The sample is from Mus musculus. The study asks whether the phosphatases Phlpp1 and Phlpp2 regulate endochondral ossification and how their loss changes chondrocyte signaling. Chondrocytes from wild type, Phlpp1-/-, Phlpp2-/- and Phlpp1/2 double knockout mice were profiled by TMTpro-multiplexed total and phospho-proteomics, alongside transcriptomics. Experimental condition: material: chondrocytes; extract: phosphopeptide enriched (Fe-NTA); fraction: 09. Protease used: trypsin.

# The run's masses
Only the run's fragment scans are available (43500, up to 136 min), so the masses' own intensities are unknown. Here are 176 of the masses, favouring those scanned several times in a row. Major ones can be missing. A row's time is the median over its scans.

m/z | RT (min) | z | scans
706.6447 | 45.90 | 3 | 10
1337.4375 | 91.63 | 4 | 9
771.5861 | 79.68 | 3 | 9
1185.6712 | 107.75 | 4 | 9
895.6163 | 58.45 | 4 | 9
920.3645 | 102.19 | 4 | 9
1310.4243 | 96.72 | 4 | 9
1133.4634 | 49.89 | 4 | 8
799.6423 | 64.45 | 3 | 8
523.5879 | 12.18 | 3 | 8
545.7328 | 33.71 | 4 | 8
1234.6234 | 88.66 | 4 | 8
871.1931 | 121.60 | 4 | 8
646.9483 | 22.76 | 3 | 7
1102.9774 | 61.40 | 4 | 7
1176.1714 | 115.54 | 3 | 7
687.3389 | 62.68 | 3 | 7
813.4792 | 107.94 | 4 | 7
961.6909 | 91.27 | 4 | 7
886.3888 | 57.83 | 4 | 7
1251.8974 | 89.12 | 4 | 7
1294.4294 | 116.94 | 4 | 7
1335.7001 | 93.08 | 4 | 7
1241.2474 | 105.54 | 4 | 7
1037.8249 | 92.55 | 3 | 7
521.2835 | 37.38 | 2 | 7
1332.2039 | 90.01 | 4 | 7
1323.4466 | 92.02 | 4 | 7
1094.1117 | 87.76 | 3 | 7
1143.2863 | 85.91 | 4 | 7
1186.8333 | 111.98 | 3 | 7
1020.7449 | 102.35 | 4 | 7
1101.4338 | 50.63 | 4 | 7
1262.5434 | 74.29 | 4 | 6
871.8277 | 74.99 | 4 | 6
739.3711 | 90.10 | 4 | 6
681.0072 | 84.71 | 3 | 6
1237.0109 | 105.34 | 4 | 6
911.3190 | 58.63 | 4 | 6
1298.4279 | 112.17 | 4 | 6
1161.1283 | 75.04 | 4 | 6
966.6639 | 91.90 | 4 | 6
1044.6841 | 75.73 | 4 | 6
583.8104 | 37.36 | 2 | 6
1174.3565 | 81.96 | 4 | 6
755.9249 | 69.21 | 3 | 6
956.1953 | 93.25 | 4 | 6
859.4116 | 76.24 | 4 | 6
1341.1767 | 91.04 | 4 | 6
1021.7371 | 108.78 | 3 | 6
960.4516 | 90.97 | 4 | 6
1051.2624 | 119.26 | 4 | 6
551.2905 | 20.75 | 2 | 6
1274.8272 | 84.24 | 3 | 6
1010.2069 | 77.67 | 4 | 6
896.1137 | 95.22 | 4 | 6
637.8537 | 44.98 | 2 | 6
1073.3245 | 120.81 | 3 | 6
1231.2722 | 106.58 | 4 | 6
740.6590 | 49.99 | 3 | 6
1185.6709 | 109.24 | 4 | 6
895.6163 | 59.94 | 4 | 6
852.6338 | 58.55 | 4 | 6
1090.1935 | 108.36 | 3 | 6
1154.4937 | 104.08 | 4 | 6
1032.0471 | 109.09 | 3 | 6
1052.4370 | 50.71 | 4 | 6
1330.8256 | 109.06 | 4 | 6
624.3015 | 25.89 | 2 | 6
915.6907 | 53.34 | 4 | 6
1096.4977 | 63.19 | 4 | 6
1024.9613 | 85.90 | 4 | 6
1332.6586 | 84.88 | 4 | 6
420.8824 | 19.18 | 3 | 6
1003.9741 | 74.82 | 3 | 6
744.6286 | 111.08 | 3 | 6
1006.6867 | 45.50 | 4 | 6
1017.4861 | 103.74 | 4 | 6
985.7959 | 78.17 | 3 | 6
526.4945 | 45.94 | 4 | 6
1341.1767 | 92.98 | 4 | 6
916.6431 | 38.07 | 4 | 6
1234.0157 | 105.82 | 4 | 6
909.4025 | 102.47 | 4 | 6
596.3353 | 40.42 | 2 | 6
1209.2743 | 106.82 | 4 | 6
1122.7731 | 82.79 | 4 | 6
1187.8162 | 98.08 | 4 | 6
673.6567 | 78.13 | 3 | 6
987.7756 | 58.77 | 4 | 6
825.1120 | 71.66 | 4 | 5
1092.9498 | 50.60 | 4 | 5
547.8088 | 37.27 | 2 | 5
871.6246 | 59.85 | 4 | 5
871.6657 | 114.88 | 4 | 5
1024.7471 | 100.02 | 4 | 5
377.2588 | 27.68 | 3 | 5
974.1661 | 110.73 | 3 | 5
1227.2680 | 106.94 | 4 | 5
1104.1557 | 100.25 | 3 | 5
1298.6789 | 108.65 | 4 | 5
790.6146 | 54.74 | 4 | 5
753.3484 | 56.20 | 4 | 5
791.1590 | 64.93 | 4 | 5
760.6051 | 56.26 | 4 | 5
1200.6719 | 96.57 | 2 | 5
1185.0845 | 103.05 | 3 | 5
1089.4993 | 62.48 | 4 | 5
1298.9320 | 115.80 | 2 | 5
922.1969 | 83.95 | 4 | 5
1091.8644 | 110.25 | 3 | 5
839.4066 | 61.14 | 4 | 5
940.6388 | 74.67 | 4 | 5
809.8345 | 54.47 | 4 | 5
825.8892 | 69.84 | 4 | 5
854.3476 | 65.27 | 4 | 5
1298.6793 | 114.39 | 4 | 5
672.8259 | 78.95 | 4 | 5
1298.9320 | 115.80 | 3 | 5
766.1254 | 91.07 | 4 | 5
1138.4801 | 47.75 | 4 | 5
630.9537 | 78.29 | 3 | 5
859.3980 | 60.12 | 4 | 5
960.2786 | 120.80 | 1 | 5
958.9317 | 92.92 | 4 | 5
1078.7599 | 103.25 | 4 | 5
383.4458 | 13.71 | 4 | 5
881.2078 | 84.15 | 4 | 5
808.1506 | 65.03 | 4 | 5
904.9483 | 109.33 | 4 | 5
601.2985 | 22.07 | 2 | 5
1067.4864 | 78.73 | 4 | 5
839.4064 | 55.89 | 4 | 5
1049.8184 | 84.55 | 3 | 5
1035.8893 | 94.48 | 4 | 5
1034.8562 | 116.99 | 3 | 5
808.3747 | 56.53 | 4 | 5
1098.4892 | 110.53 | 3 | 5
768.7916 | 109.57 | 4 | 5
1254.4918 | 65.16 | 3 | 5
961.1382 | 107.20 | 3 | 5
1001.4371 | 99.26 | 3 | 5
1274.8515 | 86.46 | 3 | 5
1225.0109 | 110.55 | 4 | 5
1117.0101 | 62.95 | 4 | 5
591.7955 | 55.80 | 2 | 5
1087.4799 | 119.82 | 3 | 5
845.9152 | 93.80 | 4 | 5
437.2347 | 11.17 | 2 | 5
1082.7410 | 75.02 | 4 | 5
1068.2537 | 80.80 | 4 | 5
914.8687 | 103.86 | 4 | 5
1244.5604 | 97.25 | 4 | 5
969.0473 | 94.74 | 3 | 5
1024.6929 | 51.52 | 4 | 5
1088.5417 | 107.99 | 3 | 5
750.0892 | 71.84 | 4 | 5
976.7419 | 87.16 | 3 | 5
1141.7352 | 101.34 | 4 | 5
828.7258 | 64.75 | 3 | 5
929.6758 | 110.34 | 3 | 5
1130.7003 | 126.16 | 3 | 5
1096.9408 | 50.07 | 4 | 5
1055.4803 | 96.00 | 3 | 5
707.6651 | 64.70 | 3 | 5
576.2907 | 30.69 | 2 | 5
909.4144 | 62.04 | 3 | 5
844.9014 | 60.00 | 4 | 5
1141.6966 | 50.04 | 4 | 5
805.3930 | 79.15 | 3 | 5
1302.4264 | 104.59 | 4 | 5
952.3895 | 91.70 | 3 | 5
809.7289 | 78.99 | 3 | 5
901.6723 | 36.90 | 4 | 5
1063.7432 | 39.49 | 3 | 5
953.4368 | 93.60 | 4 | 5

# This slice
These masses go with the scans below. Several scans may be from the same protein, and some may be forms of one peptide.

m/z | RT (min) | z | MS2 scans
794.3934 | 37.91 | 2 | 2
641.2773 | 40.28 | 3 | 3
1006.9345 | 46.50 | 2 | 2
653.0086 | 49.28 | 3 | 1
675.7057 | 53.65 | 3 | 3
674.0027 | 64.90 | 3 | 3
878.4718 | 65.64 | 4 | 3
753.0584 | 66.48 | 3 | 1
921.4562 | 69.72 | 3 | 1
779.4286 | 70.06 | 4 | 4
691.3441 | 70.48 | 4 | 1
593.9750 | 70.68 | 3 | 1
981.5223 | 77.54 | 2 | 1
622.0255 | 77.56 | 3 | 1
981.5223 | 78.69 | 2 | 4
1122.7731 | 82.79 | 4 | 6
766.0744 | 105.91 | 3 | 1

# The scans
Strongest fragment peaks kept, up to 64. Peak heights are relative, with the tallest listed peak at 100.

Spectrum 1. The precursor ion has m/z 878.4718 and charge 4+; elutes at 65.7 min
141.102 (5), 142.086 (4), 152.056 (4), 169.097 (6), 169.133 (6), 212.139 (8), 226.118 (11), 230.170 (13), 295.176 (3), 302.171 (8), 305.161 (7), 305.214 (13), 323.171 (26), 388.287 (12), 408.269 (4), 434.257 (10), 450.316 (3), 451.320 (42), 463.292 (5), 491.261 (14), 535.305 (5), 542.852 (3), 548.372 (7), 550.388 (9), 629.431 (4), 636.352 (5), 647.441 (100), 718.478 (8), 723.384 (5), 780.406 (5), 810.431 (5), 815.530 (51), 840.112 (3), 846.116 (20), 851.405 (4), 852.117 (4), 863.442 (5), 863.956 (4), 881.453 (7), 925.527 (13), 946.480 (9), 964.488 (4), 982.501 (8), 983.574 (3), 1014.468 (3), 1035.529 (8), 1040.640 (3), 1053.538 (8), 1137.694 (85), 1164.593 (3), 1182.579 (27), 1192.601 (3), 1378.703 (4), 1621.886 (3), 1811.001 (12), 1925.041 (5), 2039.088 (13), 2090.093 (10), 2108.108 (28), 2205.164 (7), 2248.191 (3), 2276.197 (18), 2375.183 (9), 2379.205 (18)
Putative peptide: (tmtpro)-ETTSGTTAEPVK(tmtpro)NNS(ph)PAPPQPAPVK(tmtpro)
Confidence: 99%
Matched peaks: [(141.102, "int(PA-CO)"), (169.097, "int(PA)"), (226.118, "int(PQ)"), (305.214, "intact tag"), (323.171, "int(PPQ)"), (408.269, "y5²⁺"), (434.257, "b1"), (451.320, "y1"), (491.261, "int(PAPPQ)"), (535.305, "b2"), (550.388, "y2"), (629.431, "y3-H2O"), (636.352, "b3"), (647.441, "y3"), (718.478, "y4"), (723.384, "b4"), (780.406, "b5"), (815.530, "y5"), (863.442, "b6-H2O"), (881.453, "b6"), (964.488, "b7-H2O"), (982.501, "b7"), (1035.529, "b8-H2O"), (1040.640, "y7"), (1053.538, "b8"), (1137.694, "y8"), (1182.579, "b9"), (1378.703, "b11"), (1811.001, "b12"), (1925.041, "b13"), (2039.088, "b14"), (2108.108, "b15-H3PO4"), (2205.164, "b16-H3PO4"), (2276.197, "b17-H3PO4")]

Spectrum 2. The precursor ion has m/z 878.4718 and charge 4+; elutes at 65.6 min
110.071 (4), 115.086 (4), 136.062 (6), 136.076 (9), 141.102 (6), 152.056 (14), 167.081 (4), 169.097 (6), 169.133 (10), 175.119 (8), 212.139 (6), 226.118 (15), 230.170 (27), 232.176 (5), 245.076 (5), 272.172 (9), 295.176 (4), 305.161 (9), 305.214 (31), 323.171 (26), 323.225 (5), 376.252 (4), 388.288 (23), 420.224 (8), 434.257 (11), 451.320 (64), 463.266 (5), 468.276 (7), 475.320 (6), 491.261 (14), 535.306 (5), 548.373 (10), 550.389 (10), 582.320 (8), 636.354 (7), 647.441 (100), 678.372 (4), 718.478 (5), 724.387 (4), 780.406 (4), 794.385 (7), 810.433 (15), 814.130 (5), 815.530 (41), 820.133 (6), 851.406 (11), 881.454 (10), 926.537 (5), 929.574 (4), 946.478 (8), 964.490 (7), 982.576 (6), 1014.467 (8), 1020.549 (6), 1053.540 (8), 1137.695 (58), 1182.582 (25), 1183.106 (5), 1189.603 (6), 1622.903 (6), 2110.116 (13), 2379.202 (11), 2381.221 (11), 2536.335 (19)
Same precursor as scan 1 and at about the same time. Recurring here: scan 1's b8, b9, y1, y2, y3, y4, y5 and y8.
Putative peptide: (tmtpro)-ETTSGTTAEPVK(tmtpro)NNS(ph)PAPPQPAPVK(tmtpro)
Confidence: 99%
Matched peaks: [(141.102, "int(PA-CO)"), (169.097, "int(PA)"), (226.118, "int(PQ)"), (305.214, "intact tag"), (323.171, "int(PPQ)"), (420.224, "int(PPQP)"), (434.257, "b1"), (451.320, "y1"), (491.261, "int(PAPPQ)"), (535.306, "b2"), (550.389, "y2"), (636.354, "b3"), (647.441, "y3"), (718.478, "y4"), (780.406, "b5"), (815.530, "y5"), (881.454, "b6"), (964.490, "b7-H2O"), (1053.540, "b8"), (1137.695, "y8"), (1182.582, "b9")]

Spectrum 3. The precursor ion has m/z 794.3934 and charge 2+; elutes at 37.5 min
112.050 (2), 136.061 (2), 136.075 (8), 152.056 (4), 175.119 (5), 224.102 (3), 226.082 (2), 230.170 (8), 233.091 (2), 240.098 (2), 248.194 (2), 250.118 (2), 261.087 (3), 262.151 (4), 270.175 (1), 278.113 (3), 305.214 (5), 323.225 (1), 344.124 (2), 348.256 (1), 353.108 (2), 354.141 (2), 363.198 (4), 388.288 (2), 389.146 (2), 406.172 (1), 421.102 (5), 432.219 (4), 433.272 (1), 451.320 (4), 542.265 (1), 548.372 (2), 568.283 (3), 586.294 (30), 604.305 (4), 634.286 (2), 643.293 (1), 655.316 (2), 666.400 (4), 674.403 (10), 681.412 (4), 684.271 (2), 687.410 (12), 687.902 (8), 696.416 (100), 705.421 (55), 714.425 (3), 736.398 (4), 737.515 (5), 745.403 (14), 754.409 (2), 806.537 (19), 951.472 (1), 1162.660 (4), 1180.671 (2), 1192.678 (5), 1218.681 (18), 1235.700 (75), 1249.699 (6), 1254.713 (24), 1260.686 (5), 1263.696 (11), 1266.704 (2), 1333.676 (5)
Putative peptide: (tmtpro)-K(tmtpro)S(ph)PGS(ph)TSR
Confidence: 95%
Matched peaks: [(175.119, "y1"), (262.151, "y2"), (305.214, "intact tag"), (363.198, "y3"), (432.219, "y4-H3PO4"), (586.294, "y6-H3PO4"), (684.271, "y6"), (737.515, "b1"), (745.403, "precursor-H3PO4²⁺"), (806.537, "b2-H3PO4")]

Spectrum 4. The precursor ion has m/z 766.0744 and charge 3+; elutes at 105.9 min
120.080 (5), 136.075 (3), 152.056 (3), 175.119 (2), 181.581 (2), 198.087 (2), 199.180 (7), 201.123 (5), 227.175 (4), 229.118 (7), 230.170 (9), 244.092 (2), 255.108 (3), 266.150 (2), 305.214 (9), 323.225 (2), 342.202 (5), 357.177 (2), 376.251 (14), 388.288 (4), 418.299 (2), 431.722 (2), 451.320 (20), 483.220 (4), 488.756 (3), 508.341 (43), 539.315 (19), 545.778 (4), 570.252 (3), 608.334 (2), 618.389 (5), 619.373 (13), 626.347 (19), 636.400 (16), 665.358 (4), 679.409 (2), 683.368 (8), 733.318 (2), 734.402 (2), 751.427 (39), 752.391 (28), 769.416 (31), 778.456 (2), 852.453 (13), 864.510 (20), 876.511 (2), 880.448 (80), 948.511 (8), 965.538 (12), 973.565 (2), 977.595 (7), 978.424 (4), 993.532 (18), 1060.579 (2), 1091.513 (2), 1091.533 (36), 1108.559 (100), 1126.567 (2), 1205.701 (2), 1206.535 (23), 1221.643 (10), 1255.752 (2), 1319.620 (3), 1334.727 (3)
Putative peptide: (tmtpro)-AYSGS(ph)QIDILIDQGK(tmtpro)
Confidence: 99%
Matched peaks: [(136.075, "imm Y"), (199.180, "int(IL-CO)"), (201.123, "int(ID-CO)"), (227.175, "int(IL)"), (229.118, "int(ID)"), (244.092, "int(DQ)"), (305.214, "intact tag"), (342.202, "int(IDI)"), (357.177, "int(QID)"), (376.251, "b1"), (451.320, "y1"), (508.341, "y2"), (539.315, "b2"), (608.334, "b3-H2O"), (618.389, "y3-H2O"), (619.373, "y3-NH3"), (626.347, "b3"), (636.400, "y3"), (665.358, "b4-H2O"), (683.368, "b4"), (734.402, "y4-NH3"), (751.427, "y4"), (752.391, "b5-H3PO4"), (864.510, "y5"), (880.448, "b6-H3PO4"), (977.595, "y6"), (978.424, "b6"), (993.532, "b7-H3PO4"), (1091.513, "b7"), (1108.559, "b8-H3PO4"), (1205.701, "y8"), (1206.535, "b8"), (1221.643, "b9-H3PO4"), (1319.620, "b9"), (1334.727, "b10-H3PO4")]

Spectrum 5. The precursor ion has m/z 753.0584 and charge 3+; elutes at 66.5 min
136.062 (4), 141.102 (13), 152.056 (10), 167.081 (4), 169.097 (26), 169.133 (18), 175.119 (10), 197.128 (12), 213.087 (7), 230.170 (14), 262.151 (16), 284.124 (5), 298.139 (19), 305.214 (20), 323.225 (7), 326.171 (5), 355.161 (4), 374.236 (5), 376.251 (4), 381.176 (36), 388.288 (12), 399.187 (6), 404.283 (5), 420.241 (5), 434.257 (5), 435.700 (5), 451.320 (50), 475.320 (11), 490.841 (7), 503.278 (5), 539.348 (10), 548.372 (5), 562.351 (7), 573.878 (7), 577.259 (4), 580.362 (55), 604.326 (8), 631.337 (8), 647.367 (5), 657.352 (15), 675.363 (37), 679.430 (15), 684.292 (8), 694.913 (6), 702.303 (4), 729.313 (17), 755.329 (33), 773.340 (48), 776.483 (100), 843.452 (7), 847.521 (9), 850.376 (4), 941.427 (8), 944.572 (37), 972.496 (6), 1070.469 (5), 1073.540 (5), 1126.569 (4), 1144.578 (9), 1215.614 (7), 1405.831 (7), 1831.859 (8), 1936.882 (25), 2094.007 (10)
Putative peptide: (tmtpro)-S(ph)ETAPAETAAPAPVEK(tmtpro)
Confidence: 98%
Matched peaks: [(141.102, "int(AP-CO)"), (169.097, "int(AP)"), (169.133, "int(PV-CO)"), (197.128, "int(PV)"), (298.139, "int(PAE)"), (305.214, "intact tag"), (326.171, "int(PVE)"), (399.187, "int(ETAP)"), (451.320, "y1"), (503.278, "b2-H3PO4"), (562.351, "y2-H2O"), (580.362, "y2"), (604.326, "b3-H3PO4"), (675.363, "b4-H3PO4"), (679.430, "y3"), (684.292, "b3-H2O"), (702.303, "b3"), (755.329, "b4-H2O"), (773.340, "b4"), (776.483, "y4"), (843.452, "b6-H3PO4"), (847.521, "y5"), (941.427, "b6"), (944.572, "y6"), (972.496, "b7-H3PO4"), (1070.469, "b7"), (1073.540, "b8-H3PO4"), (1144.578, "b9-H3PO4"), (1215.614, "b10-H3PO4")]

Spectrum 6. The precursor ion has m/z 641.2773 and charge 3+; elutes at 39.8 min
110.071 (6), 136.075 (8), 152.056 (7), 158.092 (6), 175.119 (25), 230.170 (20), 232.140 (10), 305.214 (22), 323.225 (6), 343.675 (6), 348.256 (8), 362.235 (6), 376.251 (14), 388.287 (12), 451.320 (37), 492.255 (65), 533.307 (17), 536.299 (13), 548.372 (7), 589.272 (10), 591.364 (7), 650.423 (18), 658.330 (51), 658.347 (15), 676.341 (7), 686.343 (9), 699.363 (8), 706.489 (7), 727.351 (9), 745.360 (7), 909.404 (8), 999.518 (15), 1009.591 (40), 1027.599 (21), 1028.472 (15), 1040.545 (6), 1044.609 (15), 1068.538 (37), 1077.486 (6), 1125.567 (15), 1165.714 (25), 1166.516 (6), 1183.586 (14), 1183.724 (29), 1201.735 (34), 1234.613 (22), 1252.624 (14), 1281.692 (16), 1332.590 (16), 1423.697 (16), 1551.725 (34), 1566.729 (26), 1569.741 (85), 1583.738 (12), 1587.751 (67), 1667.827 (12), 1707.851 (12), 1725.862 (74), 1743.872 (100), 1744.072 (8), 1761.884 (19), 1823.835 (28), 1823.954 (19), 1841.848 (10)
Putative peptide: (tmtpro)-SGSYSGRS(ph)PS(ph)PYGR
Confidence: 75%
Could also be: (tmtpro)-SGSYS(ph)GRSPS(ph)PYGR (prob. 20%)
Too few site-determining ions to place the modification firmly.
Matched peaks for the first candidate: [(136.075, "imm Y"), (158.092, "y1-NH3"), (175.119, "y1"), (232.140, "y2"), (305.214, "intact tag"), (492.255, "y4"), (536.299, "b3"), (658.330, "y6-H3PO4"), (699.363, "b4"), (999.518, "b7"), (1068.538, "b8-H3PO4"), (1166.516, "b8"), (1332.590, "b10-H3PO4")]

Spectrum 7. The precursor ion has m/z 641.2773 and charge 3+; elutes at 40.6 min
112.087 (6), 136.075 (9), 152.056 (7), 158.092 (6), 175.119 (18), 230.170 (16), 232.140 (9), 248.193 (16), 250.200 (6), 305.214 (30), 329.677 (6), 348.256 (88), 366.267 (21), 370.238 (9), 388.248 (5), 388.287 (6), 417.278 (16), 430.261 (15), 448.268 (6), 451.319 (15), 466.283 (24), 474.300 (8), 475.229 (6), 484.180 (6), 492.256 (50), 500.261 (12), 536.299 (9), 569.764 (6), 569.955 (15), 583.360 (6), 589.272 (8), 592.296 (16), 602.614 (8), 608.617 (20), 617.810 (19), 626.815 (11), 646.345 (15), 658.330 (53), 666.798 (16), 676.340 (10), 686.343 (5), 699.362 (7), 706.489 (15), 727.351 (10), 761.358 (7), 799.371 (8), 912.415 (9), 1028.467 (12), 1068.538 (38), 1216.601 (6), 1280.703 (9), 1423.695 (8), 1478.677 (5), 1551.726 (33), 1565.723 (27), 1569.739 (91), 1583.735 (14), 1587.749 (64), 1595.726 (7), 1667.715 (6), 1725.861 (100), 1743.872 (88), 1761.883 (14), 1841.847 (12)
Putative peptide: (tmtpro)-SGSYSGRS(ph)PS(ph)PYGR
Confidence: 98%
Matched peaks: [(112.087, "imm R-NH3"), (136.075, "imm Y"), (158.092, "y1-NH3"), (175.119, "y1"), (232.140, "y2"), (305.214, "intact tag"), (475.229, "y4-NH3"), (492.256, "y4"), (500.261, "b7²⁺"), (536.299, "b3"), (608.617, "precursor-H3PO4³⁺"), (658.330, "y6-H3PO4"), (666.798, "b10-H3PO4²⁺"), (699.362, "b4"), (1068.538, "b8-H3PO4")]

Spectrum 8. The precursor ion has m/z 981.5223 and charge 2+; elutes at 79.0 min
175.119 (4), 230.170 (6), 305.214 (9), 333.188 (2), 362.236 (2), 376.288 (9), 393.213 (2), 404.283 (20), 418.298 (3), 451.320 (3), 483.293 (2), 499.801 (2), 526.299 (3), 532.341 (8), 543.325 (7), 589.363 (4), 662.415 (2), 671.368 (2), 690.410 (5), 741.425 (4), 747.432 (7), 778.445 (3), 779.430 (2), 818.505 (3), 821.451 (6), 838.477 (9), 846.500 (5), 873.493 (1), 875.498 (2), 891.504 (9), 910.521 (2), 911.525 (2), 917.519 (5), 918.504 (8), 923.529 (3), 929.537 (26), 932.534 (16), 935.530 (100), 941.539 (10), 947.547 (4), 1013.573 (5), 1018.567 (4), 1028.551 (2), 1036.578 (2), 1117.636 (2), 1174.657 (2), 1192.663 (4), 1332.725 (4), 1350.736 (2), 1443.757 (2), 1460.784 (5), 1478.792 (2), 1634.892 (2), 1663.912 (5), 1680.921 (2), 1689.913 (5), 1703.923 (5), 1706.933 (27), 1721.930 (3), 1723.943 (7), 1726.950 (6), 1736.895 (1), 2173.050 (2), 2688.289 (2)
Putative peptide: (tmtpro)-VQGTGVT(ph)PPPTPLGTR
Confidence: 99%
Matched peaks: [(175.119, "y1"), (305.214, "intact tag"), (333.188, "y3"), (376.288, "a1"), (393.213, "int(PPPT)"), (404.283, "b1"), (526.299, "y5-NH3"), (532.341, "b2"), (543.325, "y5"), (589.363, "b3"), (662.415, "a4"), (690.410, "b4"), (741.425, "y7"), (747.432, "b5"), (818.505, "a6"), (821.451, "y8-NH3"), (838.477, "y8"), (846.500, "b6"), (917.519, "y9-H2O"), (918.504, "y9-NH3"), (929.537, "b7-H3PO4"), (932.534, "precursor-H3PO4²⁺"), (935.530, "y9"), (1018.567, "y10-H3PO4"), (1117.636, "y11-H3PO4"), (1174.657, "y12-H3PO4"), (1332.725, "y14-H3PO4"), (1460.784, "y15-H3PO4")]

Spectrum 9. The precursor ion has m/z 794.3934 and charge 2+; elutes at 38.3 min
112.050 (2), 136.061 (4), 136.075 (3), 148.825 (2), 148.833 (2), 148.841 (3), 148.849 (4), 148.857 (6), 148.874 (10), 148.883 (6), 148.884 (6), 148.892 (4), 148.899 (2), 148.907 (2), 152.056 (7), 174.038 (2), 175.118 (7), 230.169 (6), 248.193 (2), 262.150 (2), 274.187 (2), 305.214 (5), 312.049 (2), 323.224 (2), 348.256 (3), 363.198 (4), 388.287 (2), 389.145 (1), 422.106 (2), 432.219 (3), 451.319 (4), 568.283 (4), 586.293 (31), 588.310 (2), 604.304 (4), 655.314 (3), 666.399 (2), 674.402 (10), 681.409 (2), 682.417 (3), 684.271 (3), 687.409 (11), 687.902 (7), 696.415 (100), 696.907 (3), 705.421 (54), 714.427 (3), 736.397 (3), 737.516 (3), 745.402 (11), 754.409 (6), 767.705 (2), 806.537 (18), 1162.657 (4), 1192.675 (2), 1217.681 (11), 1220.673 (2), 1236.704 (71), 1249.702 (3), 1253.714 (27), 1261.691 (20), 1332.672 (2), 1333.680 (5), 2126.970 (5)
Same precursor as scan 3. Shared peaks include scan 3's b1, y1, y2, y3 and y6.
Putative peptide: (tmtpro)-K(tmtpro)S(ph)PGS(ph)TSR
Confidence: 98%
Matched peaks: [(175.118, "y1"), (262.150, "y2"), (305.214, "intact tag"), (363.198, "y3"), (432.219, "y4-H3PO4"), (586.293, "y6-H3PO4"), (655.314, "b6-NH3²⁺"), (684.271, "y6"), (737.516, "b1"), (745.402, "precursor-H3PO4²⁺"), (806.537, "b2-H3PO4")]

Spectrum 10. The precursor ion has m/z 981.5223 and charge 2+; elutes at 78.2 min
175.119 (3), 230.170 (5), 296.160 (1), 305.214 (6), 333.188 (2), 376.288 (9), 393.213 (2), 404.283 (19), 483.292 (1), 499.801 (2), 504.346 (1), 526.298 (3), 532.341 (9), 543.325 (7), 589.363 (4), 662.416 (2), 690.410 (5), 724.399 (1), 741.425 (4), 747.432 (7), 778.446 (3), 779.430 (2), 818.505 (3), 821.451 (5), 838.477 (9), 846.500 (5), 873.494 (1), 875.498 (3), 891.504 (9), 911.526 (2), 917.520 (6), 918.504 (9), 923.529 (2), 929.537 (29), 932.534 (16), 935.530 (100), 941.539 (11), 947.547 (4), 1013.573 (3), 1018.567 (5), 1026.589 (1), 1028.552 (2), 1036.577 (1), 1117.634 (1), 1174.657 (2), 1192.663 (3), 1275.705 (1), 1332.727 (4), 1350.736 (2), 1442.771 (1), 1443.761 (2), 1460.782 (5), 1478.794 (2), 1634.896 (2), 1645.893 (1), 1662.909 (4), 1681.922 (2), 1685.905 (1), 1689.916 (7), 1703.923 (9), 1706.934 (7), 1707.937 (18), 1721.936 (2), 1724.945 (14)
Same precursor as scan 8. The peaks in common include that scan's b5, b6, y1, y3, y5, y7, y8 and y9.
Putative peptide: (tmtpro)-VQGTGVT(ph)PPPTPLGTR
Confidence: 99%
Matched peaks: [(175.119, "y1"), (296.160, "int(PPT)"), (305.214, "intact tag"), (333.188, "y3"), (376.288, "a1"), (393.213, "int(PPPT)"), (404.283, "b1"), (504.346, "a2"), (526.298, "y5-NH3"), (532.341, "b2"), (543.325, "y5"), (589.363, "b3"), (662.416, "a4"), (690.410, "b4"), (724.399, "y7-NH3"), (741.425, "y7"), (747.432, "b5"), (818.505, "a6"), (821.451, "y8-NH3"), (838.477, "y8"), (846.500, "b6"), (917.520, "y9-H2O"), (918.504, "y9-NH3"), (929.537, "b7-H3PO4"), (932.534, "precursor-H3PO4²⁺"), (935.530, "y9"), (1018.567, "y10-H3PO4"), (1026.589, "b8-H3PO4"), (1117.634, "y11-H3PO4"), (1174.657, "y12-H3PO4"), (1275.705, "y13-H3PO4"), (1332.727, "y14-H3PO4"), (1460.782, "y15-H3PO4")]

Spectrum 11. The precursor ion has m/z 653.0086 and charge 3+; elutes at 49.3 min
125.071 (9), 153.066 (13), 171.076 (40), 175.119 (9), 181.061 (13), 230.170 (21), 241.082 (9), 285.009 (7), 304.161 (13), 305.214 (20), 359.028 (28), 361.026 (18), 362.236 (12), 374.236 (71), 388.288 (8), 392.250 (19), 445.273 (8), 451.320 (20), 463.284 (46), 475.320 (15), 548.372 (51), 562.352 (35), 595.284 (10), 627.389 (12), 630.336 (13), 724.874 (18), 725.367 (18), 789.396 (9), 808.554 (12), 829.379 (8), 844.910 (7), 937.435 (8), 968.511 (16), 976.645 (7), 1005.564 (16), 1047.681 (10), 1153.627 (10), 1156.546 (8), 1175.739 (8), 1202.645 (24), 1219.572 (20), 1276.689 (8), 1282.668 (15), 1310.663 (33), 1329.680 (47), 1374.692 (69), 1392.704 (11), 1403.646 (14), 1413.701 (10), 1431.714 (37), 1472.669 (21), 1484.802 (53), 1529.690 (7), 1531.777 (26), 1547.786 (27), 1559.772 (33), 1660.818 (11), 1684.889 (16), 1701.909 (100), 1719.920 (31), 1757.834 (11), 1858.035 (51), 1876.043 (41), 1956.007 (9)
Putative peptide: (tmtpro)-S(ph)PRPEDNVEPK(tmtpro) isolated at M+1
Confidence: 99%
Matched peaks: [(305.214, "intact tag"), (451.320, "y1"), (548.372, "y2"), (627.389, "b3-H3PO4"), (725.367, "b3"), (968.511, "b6-H3PO4"), (1310.663, "b9-H3PO4"), (1484.802, "y10"), (1956.007, "precursor")]

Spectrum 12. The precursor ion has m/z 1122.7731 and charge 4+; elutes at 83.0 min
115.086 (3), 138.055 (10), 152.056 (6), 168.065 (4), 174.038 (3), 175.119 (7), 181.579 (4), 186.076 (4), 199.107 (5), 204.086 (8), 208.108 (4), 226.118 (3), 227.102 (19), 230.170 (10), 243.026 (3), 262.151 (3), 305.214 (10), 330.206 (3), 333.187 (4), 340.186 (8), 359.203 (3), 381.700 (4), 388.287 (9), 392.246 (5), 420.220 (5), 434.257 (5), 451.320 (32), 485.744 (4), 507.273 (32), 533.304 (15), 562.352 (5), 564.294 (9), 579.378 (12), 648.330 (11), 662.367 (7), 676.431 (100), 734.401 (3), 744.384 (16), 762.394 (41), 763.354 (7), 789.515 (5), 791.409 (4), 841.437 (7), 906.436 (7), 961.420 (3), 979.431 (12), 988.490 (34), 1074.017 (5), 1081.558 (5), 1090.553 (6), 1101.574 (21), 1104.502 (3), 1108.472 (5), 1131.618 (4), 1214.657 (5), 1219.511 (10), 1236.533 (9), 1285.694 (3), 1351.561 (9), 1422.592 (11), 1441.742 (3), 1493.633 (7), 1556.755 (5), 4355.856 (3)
Putative peptide: (tmtpro)-SN(deam)GPT(ph)PELLASSPPDNK(tmtpro)SPDEATAADQESEDDLSASR
Confidence: 90%
Matched peaks: [(175.119, "y1"), (262.151, "y2"), (305.214, "intact tag"), (333.187, "y3"), (340.186, "int(PEL)"), (392.246, "b1"), (420.220, "y4"), (507.273, "b2"), (533.304, "y5"), (564.294, "b3"), (648.330, "y6"), (744.384, "b5-H3PO4"), (763.354, "y7"), (841.437, "b6-H3PO4"), (961.420, "y9-H2O"), (979.431, "y9"), (1108.472, "y10"), (1219.511, "y11-NH3"), (1236.533, "y11"), (1351.561, "y12"), (1422.592, "y13"), (1441.742, "b12-H3PO4"), (1493.633, "y14")]

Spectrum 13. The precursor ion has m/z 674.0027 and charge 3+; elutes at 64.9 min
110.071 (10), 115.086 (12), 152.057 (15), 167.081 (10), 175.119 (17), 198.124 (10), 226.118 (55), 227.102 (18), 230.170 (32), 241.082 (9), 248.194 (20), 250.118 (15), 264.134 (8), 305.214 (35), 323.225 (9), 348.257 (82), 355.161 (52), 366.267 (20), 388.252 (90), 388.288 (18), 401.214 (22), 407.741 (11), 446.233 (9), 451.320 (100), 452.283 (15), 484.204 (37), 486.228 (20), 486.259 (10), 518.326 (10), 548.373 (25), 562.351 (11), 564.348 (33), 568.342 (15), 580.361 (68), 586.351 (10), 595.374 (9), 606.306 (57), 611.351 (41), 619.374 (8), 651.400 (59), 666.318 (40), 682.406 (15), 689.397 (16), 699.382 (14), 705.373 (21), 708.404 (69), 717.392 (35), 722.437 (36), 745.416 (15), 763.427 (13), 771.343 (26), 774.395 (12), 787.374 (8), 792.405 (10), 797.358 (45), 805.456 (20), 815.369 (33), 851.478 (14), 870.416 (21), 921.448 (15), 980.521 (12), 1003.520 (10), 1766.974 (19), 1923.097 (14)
Putative peptide: (tmtpro)-T(ph)PTMPQEEAAEK(tmtpro)
Confidence: 99%
Matched peaks: [(305.214, "intact tag"), (355.161, "int(PQE)"), (446.233, "y9³⁺"), (451.320, "y1"), (484.204, "int(PQEE)"), (486.228, "b1"), (562.351, "y2-H2O"), (580.361, "y2"), (586.351, "b3-H3PO4"), (651.400, "y3"), (666.318, "b3-H2O"), (717.392, "b4-H3PO4"), (722.437, "y4"), (787.374, "a4"), (797.358, "b4-H2O"), (815.369, "b4"), (851.478, "y5"), (980.521, "y6")]

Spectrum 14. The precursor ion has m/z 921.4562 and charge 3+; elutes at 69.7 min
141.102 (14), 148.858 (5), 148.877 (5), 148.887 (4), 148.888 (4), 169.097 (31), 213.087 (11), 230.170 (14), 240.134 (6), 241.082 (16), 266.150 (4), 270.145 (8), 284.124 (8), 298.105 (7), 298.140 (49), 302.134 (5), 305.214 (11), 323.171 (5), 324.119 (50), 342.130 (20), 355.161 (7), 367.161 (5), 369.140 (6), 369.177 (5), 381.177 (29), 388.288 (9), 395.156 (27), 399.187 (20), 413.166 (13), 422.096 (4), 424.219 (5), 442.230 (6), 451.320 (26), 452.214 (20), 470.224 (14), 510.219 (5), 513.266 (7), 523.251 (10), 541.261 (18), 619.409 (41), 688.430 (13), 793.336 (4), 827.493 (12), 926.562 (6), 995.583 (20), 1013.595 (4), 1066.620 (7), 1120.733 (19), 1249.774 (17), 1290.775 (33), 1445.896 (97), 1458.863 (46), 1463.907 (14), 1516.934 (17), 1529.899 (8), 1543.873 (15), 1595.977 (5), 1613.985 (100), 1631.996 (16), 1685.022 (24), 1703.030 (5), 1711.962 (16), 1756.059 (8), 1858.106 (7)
Putative peptide: (ac)-S(ph)ETAPAETAAPAPVEK(tmtpro)S(ph)PAK(tmtpro)
Confidence: 90%
Could also be: (ac)-SET(ph)APAETAAPAPVEK(tmtpro)S(ph)PAK(tmtpro) (prob. 5%)
Too few site-determining ions to place the modification firmly.
Matched peaks for the first candidate: [(141.102, "int(AP-CO)"), (169.097, "int(AP)"), (240.134, "int(APA)"), (241.082, "b2-H3PO4"), (266.150, "int(PAP)"), (270.145, "int(TAP)"), (284.124, "int(ETA-H2O)"), (298.140, "int(PAE)"), (302.134, "int(ETA)"), (305.214, "intact tag"), (342.130, "b3-H3PO4"), (369.177, "int(APAE)"), (399.187, "int(ETAP)"), (413.166, "b4-H3PO4"), (422.096, "b3-H2O"), (451.320, "y1"), (470.224, "int(PAETA)"), (510.219, "b5-H3PO4"), (541.261, "int(PAETAA)"), (619.409, "y3"), (688.430, "y4-H3PO4"), (926.562, "int(PAPVEK(tmtpro))"), (1120.733, "y5-H3PO4"), (1249.774, "y6-H3PO4"), (1445.896, "y8-H3PO4"), (1516.934, "y9-H3PO4"), (1543.873, "y8"), (1613.985, "y10-H3PO4"), (1685.022, "y11-H3PO4"), (1711.962, "y10"), (1756.059, "y12-H3PO4")]

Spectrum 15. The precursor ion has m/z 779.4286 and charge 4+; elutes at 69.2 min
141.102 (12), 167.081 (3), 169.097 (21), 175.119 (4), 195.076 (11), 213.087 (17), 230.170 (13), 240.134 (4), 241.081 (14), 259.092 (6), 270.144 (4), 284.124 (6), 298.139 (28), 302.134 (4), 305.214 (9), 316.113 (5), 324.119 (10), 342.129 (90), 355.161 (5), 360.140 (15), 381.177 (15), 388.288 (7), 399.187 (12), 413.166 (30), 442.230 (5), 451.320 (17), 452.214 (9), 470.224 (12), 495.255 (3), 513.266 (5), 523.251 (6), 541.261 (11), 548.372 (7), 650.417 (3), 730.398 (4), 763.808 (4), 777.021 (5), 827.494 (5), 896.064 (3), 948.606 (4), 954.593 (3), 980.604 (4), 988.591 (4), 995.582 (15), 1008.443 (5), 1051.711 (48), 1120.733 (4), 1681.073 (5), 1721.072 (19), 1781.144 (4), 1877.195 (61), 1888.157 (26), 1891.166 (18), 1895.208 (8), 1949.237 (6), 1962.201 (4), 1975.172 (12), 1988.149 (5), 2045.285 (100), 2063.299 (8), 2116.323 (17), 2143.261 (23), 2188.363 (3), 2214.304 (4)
Putative peptide: (ac)-SETAPAETAAPAPVEK(tmtpro)S(ph)PAK(tmtpro)K(tmtpro)
Confidence: 99%
Matched peaks: [(240.134, "int(APA)"), (241.081, "b2-H2O"), (259.092, "b2"), (270.144, "int(TAP)"), (284.124, "int(ETA-H2O)"), (298.139, "int(PAE)"), (302.134, "int(ETA)"), (305.214, "intact tag"), (342.129, "b3-H2O"), (360.140, "b3"), (399.187, "int(ETAP)"), (413.166, "b4-H2O"), (451.320, "y1"), (470.224, "int(PAETA)"), (541.261, "int(PAETAA)"), (777.021, "y6-H3PO4²⁺"), (988.591, "y9²⁺"), (1051.711, "y4"), (1120.733, "y5-H3PO4"), (1781.144, "y8-H3PO4"), (1949.237, "y10-H3PO4"), (2188.363, "y13-H3PO4")]

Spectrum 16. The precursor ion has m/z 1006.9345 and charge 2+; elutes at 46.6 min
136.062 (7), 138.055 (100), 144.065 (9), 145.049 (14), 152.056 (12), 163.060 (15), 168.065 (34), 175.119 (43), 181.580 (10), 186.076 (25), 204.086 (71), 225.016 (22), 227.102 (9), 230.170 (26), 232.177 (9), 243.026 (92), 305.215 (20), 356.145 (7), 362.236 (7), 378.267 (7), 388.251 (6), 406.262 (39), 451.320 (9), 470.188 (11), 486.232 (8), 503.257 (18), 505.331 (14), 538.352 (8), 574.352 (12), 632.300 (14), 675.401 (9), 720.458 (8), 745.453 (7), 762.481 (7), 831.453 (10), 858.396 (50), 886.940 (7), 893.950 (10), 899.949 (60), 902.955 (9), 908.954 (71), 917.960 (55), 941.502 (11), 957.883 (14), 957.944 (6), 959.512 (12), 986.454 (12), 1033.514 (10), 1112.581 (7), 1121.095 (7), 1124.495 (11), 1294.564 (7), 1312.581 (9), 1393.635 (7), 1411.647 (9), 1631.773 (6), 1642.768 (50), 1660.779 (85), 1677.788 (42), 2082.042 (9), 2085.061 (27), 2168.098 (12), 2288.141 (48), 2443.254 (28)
Putative peptide: (tmtpro)-TVS(ph)TS(ph)SQPEENVDR
Confidence: 35%
Could also be: (tmtpro)-TVS(ph)TSS(ph)QPEENVDR (prob. 35%); (tmtpro)-TVST(ph)SS(ph)QPEENVDR (prob. 10%); (tmtpro)-TVST(ph)S(ph)SQPEENVDR (prob. 10%)
Too few site-determining ions to place the modification firmly.
Matched peaks for the first candidate: [(175.119, "y1"), (305.215, "intact tag"), (378.267, "a1"), (406.262, "b1"), (486.232, "y4-NH3"), (503.257, "y4"), (505.331, "b2"), (574.352, "b3-H3PO4"), (632.300, "y5"), (675.401, "b4-H3PO4"), (858.396, "y7"), (957.944, "precursor-H3PO4²⁺"), (986.454, "y8")]

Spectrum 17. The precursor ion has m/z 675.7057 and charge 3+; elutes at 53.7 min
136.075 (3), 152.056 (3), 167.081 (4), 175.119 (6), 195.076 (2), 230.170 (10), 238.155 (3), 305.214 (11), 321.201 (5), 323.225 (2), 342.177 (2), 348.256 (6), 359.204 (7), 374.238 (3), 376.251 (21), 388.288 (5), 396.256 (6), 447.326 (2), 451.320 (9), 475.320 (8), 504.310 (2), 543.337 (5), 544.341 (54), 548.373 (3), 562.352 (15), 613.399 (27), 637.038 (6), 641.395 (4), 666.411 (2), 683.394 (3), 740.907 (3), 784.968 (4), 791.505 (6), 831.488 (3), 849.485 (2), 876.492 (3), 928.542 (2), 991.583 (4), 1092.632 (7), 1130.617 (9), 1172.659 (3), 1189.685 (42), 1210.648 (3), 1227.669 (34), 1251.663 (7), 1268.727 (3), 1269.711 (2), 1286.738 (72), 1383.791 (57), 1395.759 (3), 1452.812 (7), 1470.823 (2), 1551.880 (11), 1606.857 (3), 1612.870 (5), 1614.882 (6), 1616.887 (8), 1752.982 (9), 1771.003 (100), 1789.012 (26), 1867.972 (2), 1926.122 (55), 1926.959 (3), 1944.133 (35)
Putative peptide: (tmtpro)-AVS(ph)PPPTAEK(tmtpro)PSR
Confidence: 99%
Matched peaks: [(175.119, "y1"), (305.214, "intact tag"), (342.177, "y3-NH3"), (348.256, "a1"), (359.204, "y3"), (376.251, "b1"), (396.256, "y4²⁺"), (447.326, "a2"), (475.320, "b2"), (544.341, "b3-H3PO4"), (562.352, "int(EK(tmtpro))"), (641.395, "b4-H3PO4"), (683.394, "y10-H2O²⁺"), (784.968, "b10-H3PO4²⁺"), (791.505, "y4"), (831.488, "int(PTAEK(tmtpro))"), (928.542, "int(PPTAEK(tmtpro))"), (991.583, "y6"), (1092.632, "y7"), (1172.659, "y8-NH3"), (1189.685, "y8"), (1268.727, "y9-H2O"), (1269.711, "y9-NH3"), (1286.738, "y9"), (1383.791, "y10"), (1452.812, "y11-H3PO4"), (1551.880, "y12-H3PO4")]

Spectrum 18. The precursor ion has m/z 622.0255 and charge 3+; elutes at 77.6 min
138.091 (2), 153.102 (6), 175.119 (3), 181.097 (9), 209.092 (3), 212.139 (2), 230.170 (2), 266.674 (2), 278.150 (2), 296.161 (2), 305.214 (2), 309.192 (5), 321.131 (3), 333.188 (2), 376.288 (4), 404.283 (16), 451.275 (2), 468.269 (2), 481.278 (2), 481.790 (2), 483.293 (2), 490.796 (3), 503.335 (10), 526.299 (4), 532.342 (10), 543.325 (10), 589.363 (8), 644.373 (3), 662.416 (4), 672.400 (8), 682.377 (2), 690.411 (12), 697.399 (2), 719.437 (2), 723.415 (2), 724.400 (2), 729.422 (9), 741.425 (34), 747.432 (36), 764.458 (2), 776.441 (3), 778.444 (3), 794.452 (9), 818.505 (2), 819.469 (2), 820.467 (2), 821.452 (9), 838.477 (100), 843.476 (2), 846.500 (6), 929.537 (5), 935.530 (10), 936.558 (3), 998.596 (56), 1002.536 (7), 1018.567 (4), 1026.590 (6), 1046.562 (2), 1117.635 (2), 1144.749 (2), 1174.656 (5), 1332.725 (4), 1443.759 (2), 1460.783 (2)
Compared with scan 8, the neutral mass is about 97.98 Da lighter. Shared peaks include that scan's b5, b6, y1, y3, y5, y7, y8 and y9.
Putative peptide: (tmtpro)-VQGTGVT(-h2o)PPPTPLGTR
Confidence: 90%
Matched peaks: [(153.102, "int(T(-h2o)P-CO)"), (175.119, "y1"), (181.097, "int(T(-h2o)P)"), (278.150, "int(T(-h2o)PP)"), (296.161, "int(PPT)"), (305.214, "intact tag"), (333.188, "y3"), (376.288, "a1"), (404.283, "b1"), (468.269, "y9²⁺"), (526.299, "y5-NH3"), (532.342, "b2"), (543.325, "y5"), (589.363, "b3"), (644.373, "y6"), (662.416, "a4"), (672.400, "b4-H2O"), (690.411, "b4"), (719.437, "a5"), (723.415, "y7-H2O"), (724.400, "y7-NH3"), (729.422, "b5-H2O"), (741.425, "y7"), (747.432, "b5"), (818.505, "a6"), (820.467, "y8-H2O"), (821.452, "y8-NH3"), (838.477, "y8"), (846.500, "b6"), (929.537, "b7"), (935.530, "y9"), (998.596, "a8"), (1018.567, "y10"), (1026.590, "b8"), (1117.635, "y11"), (1174.656, "y12"), (1332.725, "y14"), (1443.759, "y15-NH3"), (1460.783, "y15")]

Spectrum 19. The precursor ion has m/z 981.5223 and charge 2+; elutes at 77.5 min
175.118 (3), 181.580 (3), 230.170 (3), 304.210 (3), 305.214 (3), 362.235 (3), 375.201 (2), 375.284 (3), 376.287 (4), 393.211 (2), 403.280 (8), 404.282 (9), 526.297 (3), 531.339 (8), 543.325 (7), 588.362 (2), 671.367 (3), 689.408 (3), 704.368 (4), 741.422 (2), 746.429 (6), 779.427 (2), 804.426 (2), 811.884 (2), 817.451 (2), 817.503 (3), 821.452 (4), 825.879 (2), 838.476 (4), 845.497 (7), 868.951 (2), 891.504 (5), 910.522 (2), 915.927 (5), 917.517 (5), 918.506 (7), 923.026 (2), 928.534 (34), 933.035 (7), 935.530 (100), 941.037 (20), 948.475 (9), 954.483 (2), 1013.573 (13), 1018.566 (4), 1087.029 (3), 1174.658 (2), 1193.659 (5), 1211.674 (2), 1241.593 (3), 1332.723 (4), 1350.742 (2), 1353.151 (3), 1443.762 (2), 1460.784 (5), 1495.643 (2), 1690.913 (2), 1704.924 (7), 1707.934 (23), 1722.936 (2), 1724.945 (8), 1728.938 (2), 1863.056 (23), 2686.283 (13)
Same precursor as scan 8. Shared peaks include scan 8's b1, y1, y5, y7, y8 and y9.
Putative peptide: (tmtpro)-VQGTGVT(ph)PPPTPLGTR
Confidence: 99%
Matched peaks: [(175.118, "y1"), (305.214, "intact tag"), (376.287, "a1"), (393.211, "int(PPPT)"), (404.282, "b1"), (526.297, "y5-NH3"), (543.325, "y5"), (741.422, "y7"), (821.452, "y8-NH3"), (838.476, "y8"), (917.517, "y9-H2O"), (918.506, "y9-NH3"), (935.530, "y9"), (1018.566, "y10-H3PO4"), (1174.658, "y12-H3PO4"), (1332.723, "y14-H3PO4"), (1460.784, "y15-H3PO4")]

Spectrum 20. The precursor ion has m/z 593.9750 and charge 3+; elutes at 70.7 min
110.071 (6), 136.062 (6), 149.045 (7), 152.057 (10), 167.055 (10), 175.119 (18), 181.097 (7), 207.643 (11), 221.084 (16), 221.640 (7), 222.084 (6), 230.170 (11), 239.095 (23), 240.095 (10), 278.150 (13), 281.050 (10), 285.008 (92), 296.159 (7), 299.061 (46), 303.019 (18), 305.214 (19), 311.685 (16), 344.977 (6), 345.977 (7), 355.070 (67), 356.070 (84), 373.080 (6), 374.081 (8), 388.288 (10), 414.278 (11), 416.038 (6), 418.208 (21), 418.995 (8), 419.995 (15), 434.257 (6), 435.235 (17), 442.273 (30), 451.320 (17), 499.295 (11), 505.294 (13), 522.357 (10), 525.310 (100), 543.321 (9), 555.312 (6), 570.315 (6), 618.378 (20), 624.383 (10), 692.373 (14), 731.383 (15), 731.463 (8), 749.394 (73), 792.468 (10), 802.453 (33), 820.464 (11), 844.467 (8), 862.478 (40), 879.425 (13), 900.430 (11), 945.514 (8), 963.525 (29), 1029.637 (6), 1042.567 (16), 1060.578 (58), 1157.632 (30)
Putative peptide: (tmtpro)-HT(ph)PPTIGGSLPYR
Confidence: 99%
Matched peaks: [(110.071, "imm H"), (175.119, "y1"), (221.640, "b1²⁺"), (278.150, "int(PPT-H2O)"), (296.159, "int(PPT)"), (305.214, "intact tag"), (311.685, "b3-H3PO4²⁺"), (414.278, "a1"), (418.208, "y3-NH3"), (435.235, "y3"), (442.273, "b1"), (525.310, "b2-H3PO4"), (570.315, "y11-H2O²⁺"), (692.373, "y6"), (731.383, "y7-H2O"), (749.394, "y7"), (820.464, "b5-H3PO4"), (844.467, "y8-H2O"), (862.478, "y8"), (900.430, "b5-H2O"), (945.514, "y9-H2O"), (963.525, "y9"), (1042.567, "y10-H2O"), (1060.578, "y10"), (1157.632, "y11")]

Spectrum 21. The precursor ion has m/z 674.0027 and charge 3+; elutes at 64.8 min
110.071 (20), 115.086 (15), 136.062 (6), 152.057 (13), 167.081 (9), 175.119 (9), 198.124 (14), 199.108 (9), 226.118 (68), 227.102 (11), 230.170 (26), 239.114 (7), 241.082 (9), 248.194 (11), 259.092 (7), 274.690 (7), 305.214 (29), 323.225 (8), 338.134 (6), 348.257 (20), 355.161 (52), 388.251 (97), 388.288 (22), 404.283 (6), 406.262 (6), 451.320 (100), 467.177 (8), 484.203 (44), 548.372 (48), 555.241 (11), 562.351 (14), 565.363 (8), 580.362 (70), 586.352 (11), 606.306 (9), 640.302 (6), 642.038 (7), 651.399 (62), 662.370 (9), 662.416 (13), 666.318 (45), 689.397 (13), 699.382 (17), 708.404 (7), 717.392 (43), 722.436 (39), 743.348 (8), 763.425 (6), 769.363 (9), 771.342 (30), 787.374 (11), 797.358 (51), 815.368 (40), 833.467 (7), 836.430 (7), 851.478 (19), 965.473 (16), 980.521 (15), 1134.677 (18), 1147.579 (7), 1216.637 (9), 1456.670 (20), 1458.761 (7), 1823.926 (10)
Same precursor as scan 13 and at about the same time. Shared peaks include scan 13's b4, y1, y2, y3, y4, y5 and y6.
Putative peptide: (tmtpro)-T(ph)PTMPQEEAAEK(tmtpro)
Confidence: 95%
Matched peaks: [(305.214, "intact tag"), (355.161, "int(PQE)"), (451.320, "y1"), (484.203, "int(PQEE)"), (555.241, "int(PQEEA)"), (562.351, "y2-H2O"), (580.362, "y2"), (586.352, "b3-H3PO4"), (651.399, "y3"), (666.318, "b3-H2O"), (717.392, "b4-H3PO4"), (722.436, "y4"), (787.374, "a4"), (797.358, "b4-H2O"), (815.368, "b4"), (833.467, "y5-H2O"), (851.478, "y5"), (980.521, "y6")]

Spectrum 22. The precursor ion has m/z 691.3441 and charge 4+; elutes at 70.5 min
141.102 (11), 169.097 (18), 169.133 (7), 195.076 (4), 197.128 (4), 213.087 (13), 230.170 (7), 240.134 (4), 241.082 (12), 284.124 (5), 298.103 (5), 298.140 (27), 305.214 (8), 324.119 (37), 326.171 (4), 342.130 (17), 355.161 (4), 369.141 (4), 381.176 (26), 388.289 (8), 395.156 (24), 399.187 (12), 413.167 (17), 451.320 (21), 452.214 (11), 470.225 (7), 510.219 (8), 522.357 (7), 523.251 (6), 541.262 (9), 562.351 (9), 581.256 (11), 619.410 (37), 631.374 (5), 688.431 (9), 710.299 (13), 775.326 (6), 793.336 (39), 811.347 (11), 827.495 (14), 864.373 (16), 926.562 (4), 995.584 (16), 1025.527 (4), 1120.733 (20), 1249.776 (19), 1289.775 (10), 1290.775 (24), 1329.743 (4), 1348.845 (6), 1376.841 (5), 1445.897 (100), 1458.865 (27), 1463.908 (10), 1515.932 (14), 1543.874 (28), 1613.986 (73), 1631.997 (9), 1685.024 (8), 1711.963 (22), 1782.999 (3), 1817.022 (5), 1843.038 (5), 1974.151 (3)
Same neutral mass as scan 14, at another charge. Shared peaks include that scan's y1, y3, y8 and y10.
Putative peptide: (ac)-S(ph)ETAPAETAAPAPVEK(tmtpro)S(ph)PAK(tmtpro)
Confidence: 80%
Could also be: (ac)-SET(ph)APAETAAPAPVEK(tmtpro)S(ph)PAK(tmtpro) (prob. 20%)
Too few site-determining ions to place the modification firmly.
Matched peaks for the first candidate: [(141.102, "int(AP-CO)"), (169.097, "int(AP)"), (169.133, "int(PV-CO)"), (197.128, "int(PV)"), (240.134, "int(APA)"), (241.082, "b2-H3PO4"), (298.140, "int(PAE)"), (305.214, "intact tag"), (326.171, "int(PVE)"), (342.130, "b3-H3PO4"), (399.187, "int(ETAP)"), (413.167, "b4-H3PO4"), (451.320, "y1"), (470.225, "int(PAETA)"), (510.219, "b5-H3PO4"), (522.357, "y2"), (541.262, "int(PAETAA)"), (562.351, "int(EK(tmtpro))"), (581.256, "b6-H3PO4"), (619.410, "y3"), (688.431, "y4-H3PO4"), (710.299, "b7-H3PO4"), (811.347, "b8-H3PO4"), (926.562, "int(PAPVEK(tmtpro))"), (1120.733, "y5-H3PO4"), (1249.776, "y6-H3PO4"), (1329.743, "y6-H2O"), (1348.845, "y7-H3PO4"), (1445.897, "y8-H3PO4"), (1543.874, "y8"), (1613.986, "y10-H3PO4"), (1685.024, "y11-H3PO4"), (1711.963, "y10"), (1782.999, "y11")]

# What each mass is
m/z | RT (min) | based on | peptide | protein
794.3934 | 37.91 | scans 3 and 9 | (tmtpro)-K(tmtpro)S(ph)PGS(ph)TSR | Cdk12 (or a close relative)
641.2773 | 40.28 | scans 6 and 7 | (tmtpro)-SGSYSGRS(ph)PS(ph)PYGR | Cdk12
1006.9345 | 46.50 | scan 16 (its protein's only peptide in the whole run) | (tmtpro)-TVS(ph)TS(ph)SQPEENVDR (site uncertain) | Abl2 (rests on one peptide)
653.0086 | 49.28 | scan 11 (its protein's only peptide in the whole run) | (tmtpro)-S(ph)PRPEDNVEPK(tmtpro) isolated at M+1 | Shroom2 (rests on one peptide)
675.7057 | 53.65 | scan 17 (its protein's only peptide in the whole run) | (tmtpro)-AVS(ph)PPPTAEK(tmtpro)PSR | Poll (rests on one peptide)
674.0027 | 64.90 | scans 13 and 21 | (tmtpro)-T(ph)PTMPQEEAAEK(tmtpro) | a variant or close relative of Cdk12
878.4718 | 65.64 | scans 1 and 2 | (tmtpro)-ETTSGTTAEPVK(tmtpro)NNS(ph)PAPPQPAPVK(tmtpro) | Cdk12
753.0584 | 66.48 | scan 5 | (tmtpro)-S(ph)ETAPAETAAPAPVEK(tmtpro) | H1-5
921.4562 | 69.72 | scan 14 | (ac)-S(ph)ETAPAETAAPAPVEK(tmtpro)S(ph)PAK(tmtpro) (site uncertain) | H1-5
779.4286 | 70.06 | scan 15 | (ac)-SETAPAETAAPAPVEK(tmtpro)S(ph)PAK(tmtpro)K(tmtpro) | H1-5
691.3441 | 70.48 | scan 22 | (ac)-S(ph)ETAPAETAAPAPVEK(tmtpro)S(ph)PAK(tmtpro) (site uncertain) | H1-5
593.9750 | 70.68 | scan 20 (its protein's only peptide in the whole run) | (tmtpro)-HT(ph)PPTIGGSLPYR | Abi2 (rests on one peptide)
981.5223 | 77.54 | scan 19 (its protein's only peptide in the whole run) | (tmtpro)-VQGTGVT(ph)PPPTPLGTR | Pdxdc1 (rests on one peptide)
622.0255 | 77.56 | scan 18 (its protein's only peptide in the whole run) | (tmtpro)-VQGTGVT(-h2o)PPPTPLGTR | Pdxdc1 (rests on one peptide)
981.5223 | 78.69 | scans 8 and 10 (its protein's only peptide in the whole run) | (tmtpro)-VQGTGVT(ph)PPPTPLGTR | Pdxdc1 (rests on one peptide)
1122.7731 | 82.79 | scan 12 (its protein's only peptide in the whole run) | (tmtpro)-SN(deam)GPT(ph)PELLASSPPDNK(tmtpro)SPDEATAADQESEDDLSASR | Farp1 (rests on one peptide)
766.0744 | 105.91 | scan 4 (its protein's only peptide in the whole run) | (tmtpro)-AYSGS(ph)QIDILIDQGK(tmtpro) | Esd (rests on one peptide)

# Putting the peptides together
- Scans 1, 2, 3, 6, 7, 9, 13 and 21: 4 peptides of Cyclin-dependent kinase 12 (Cdk12, Q14AX6) or of its close relatives.
- Scans 5, 14, 15 and 22: 3 peptides of Histone H1.5 (H1-5, P43276). These scans cover residues 2-22 of its 223 residues.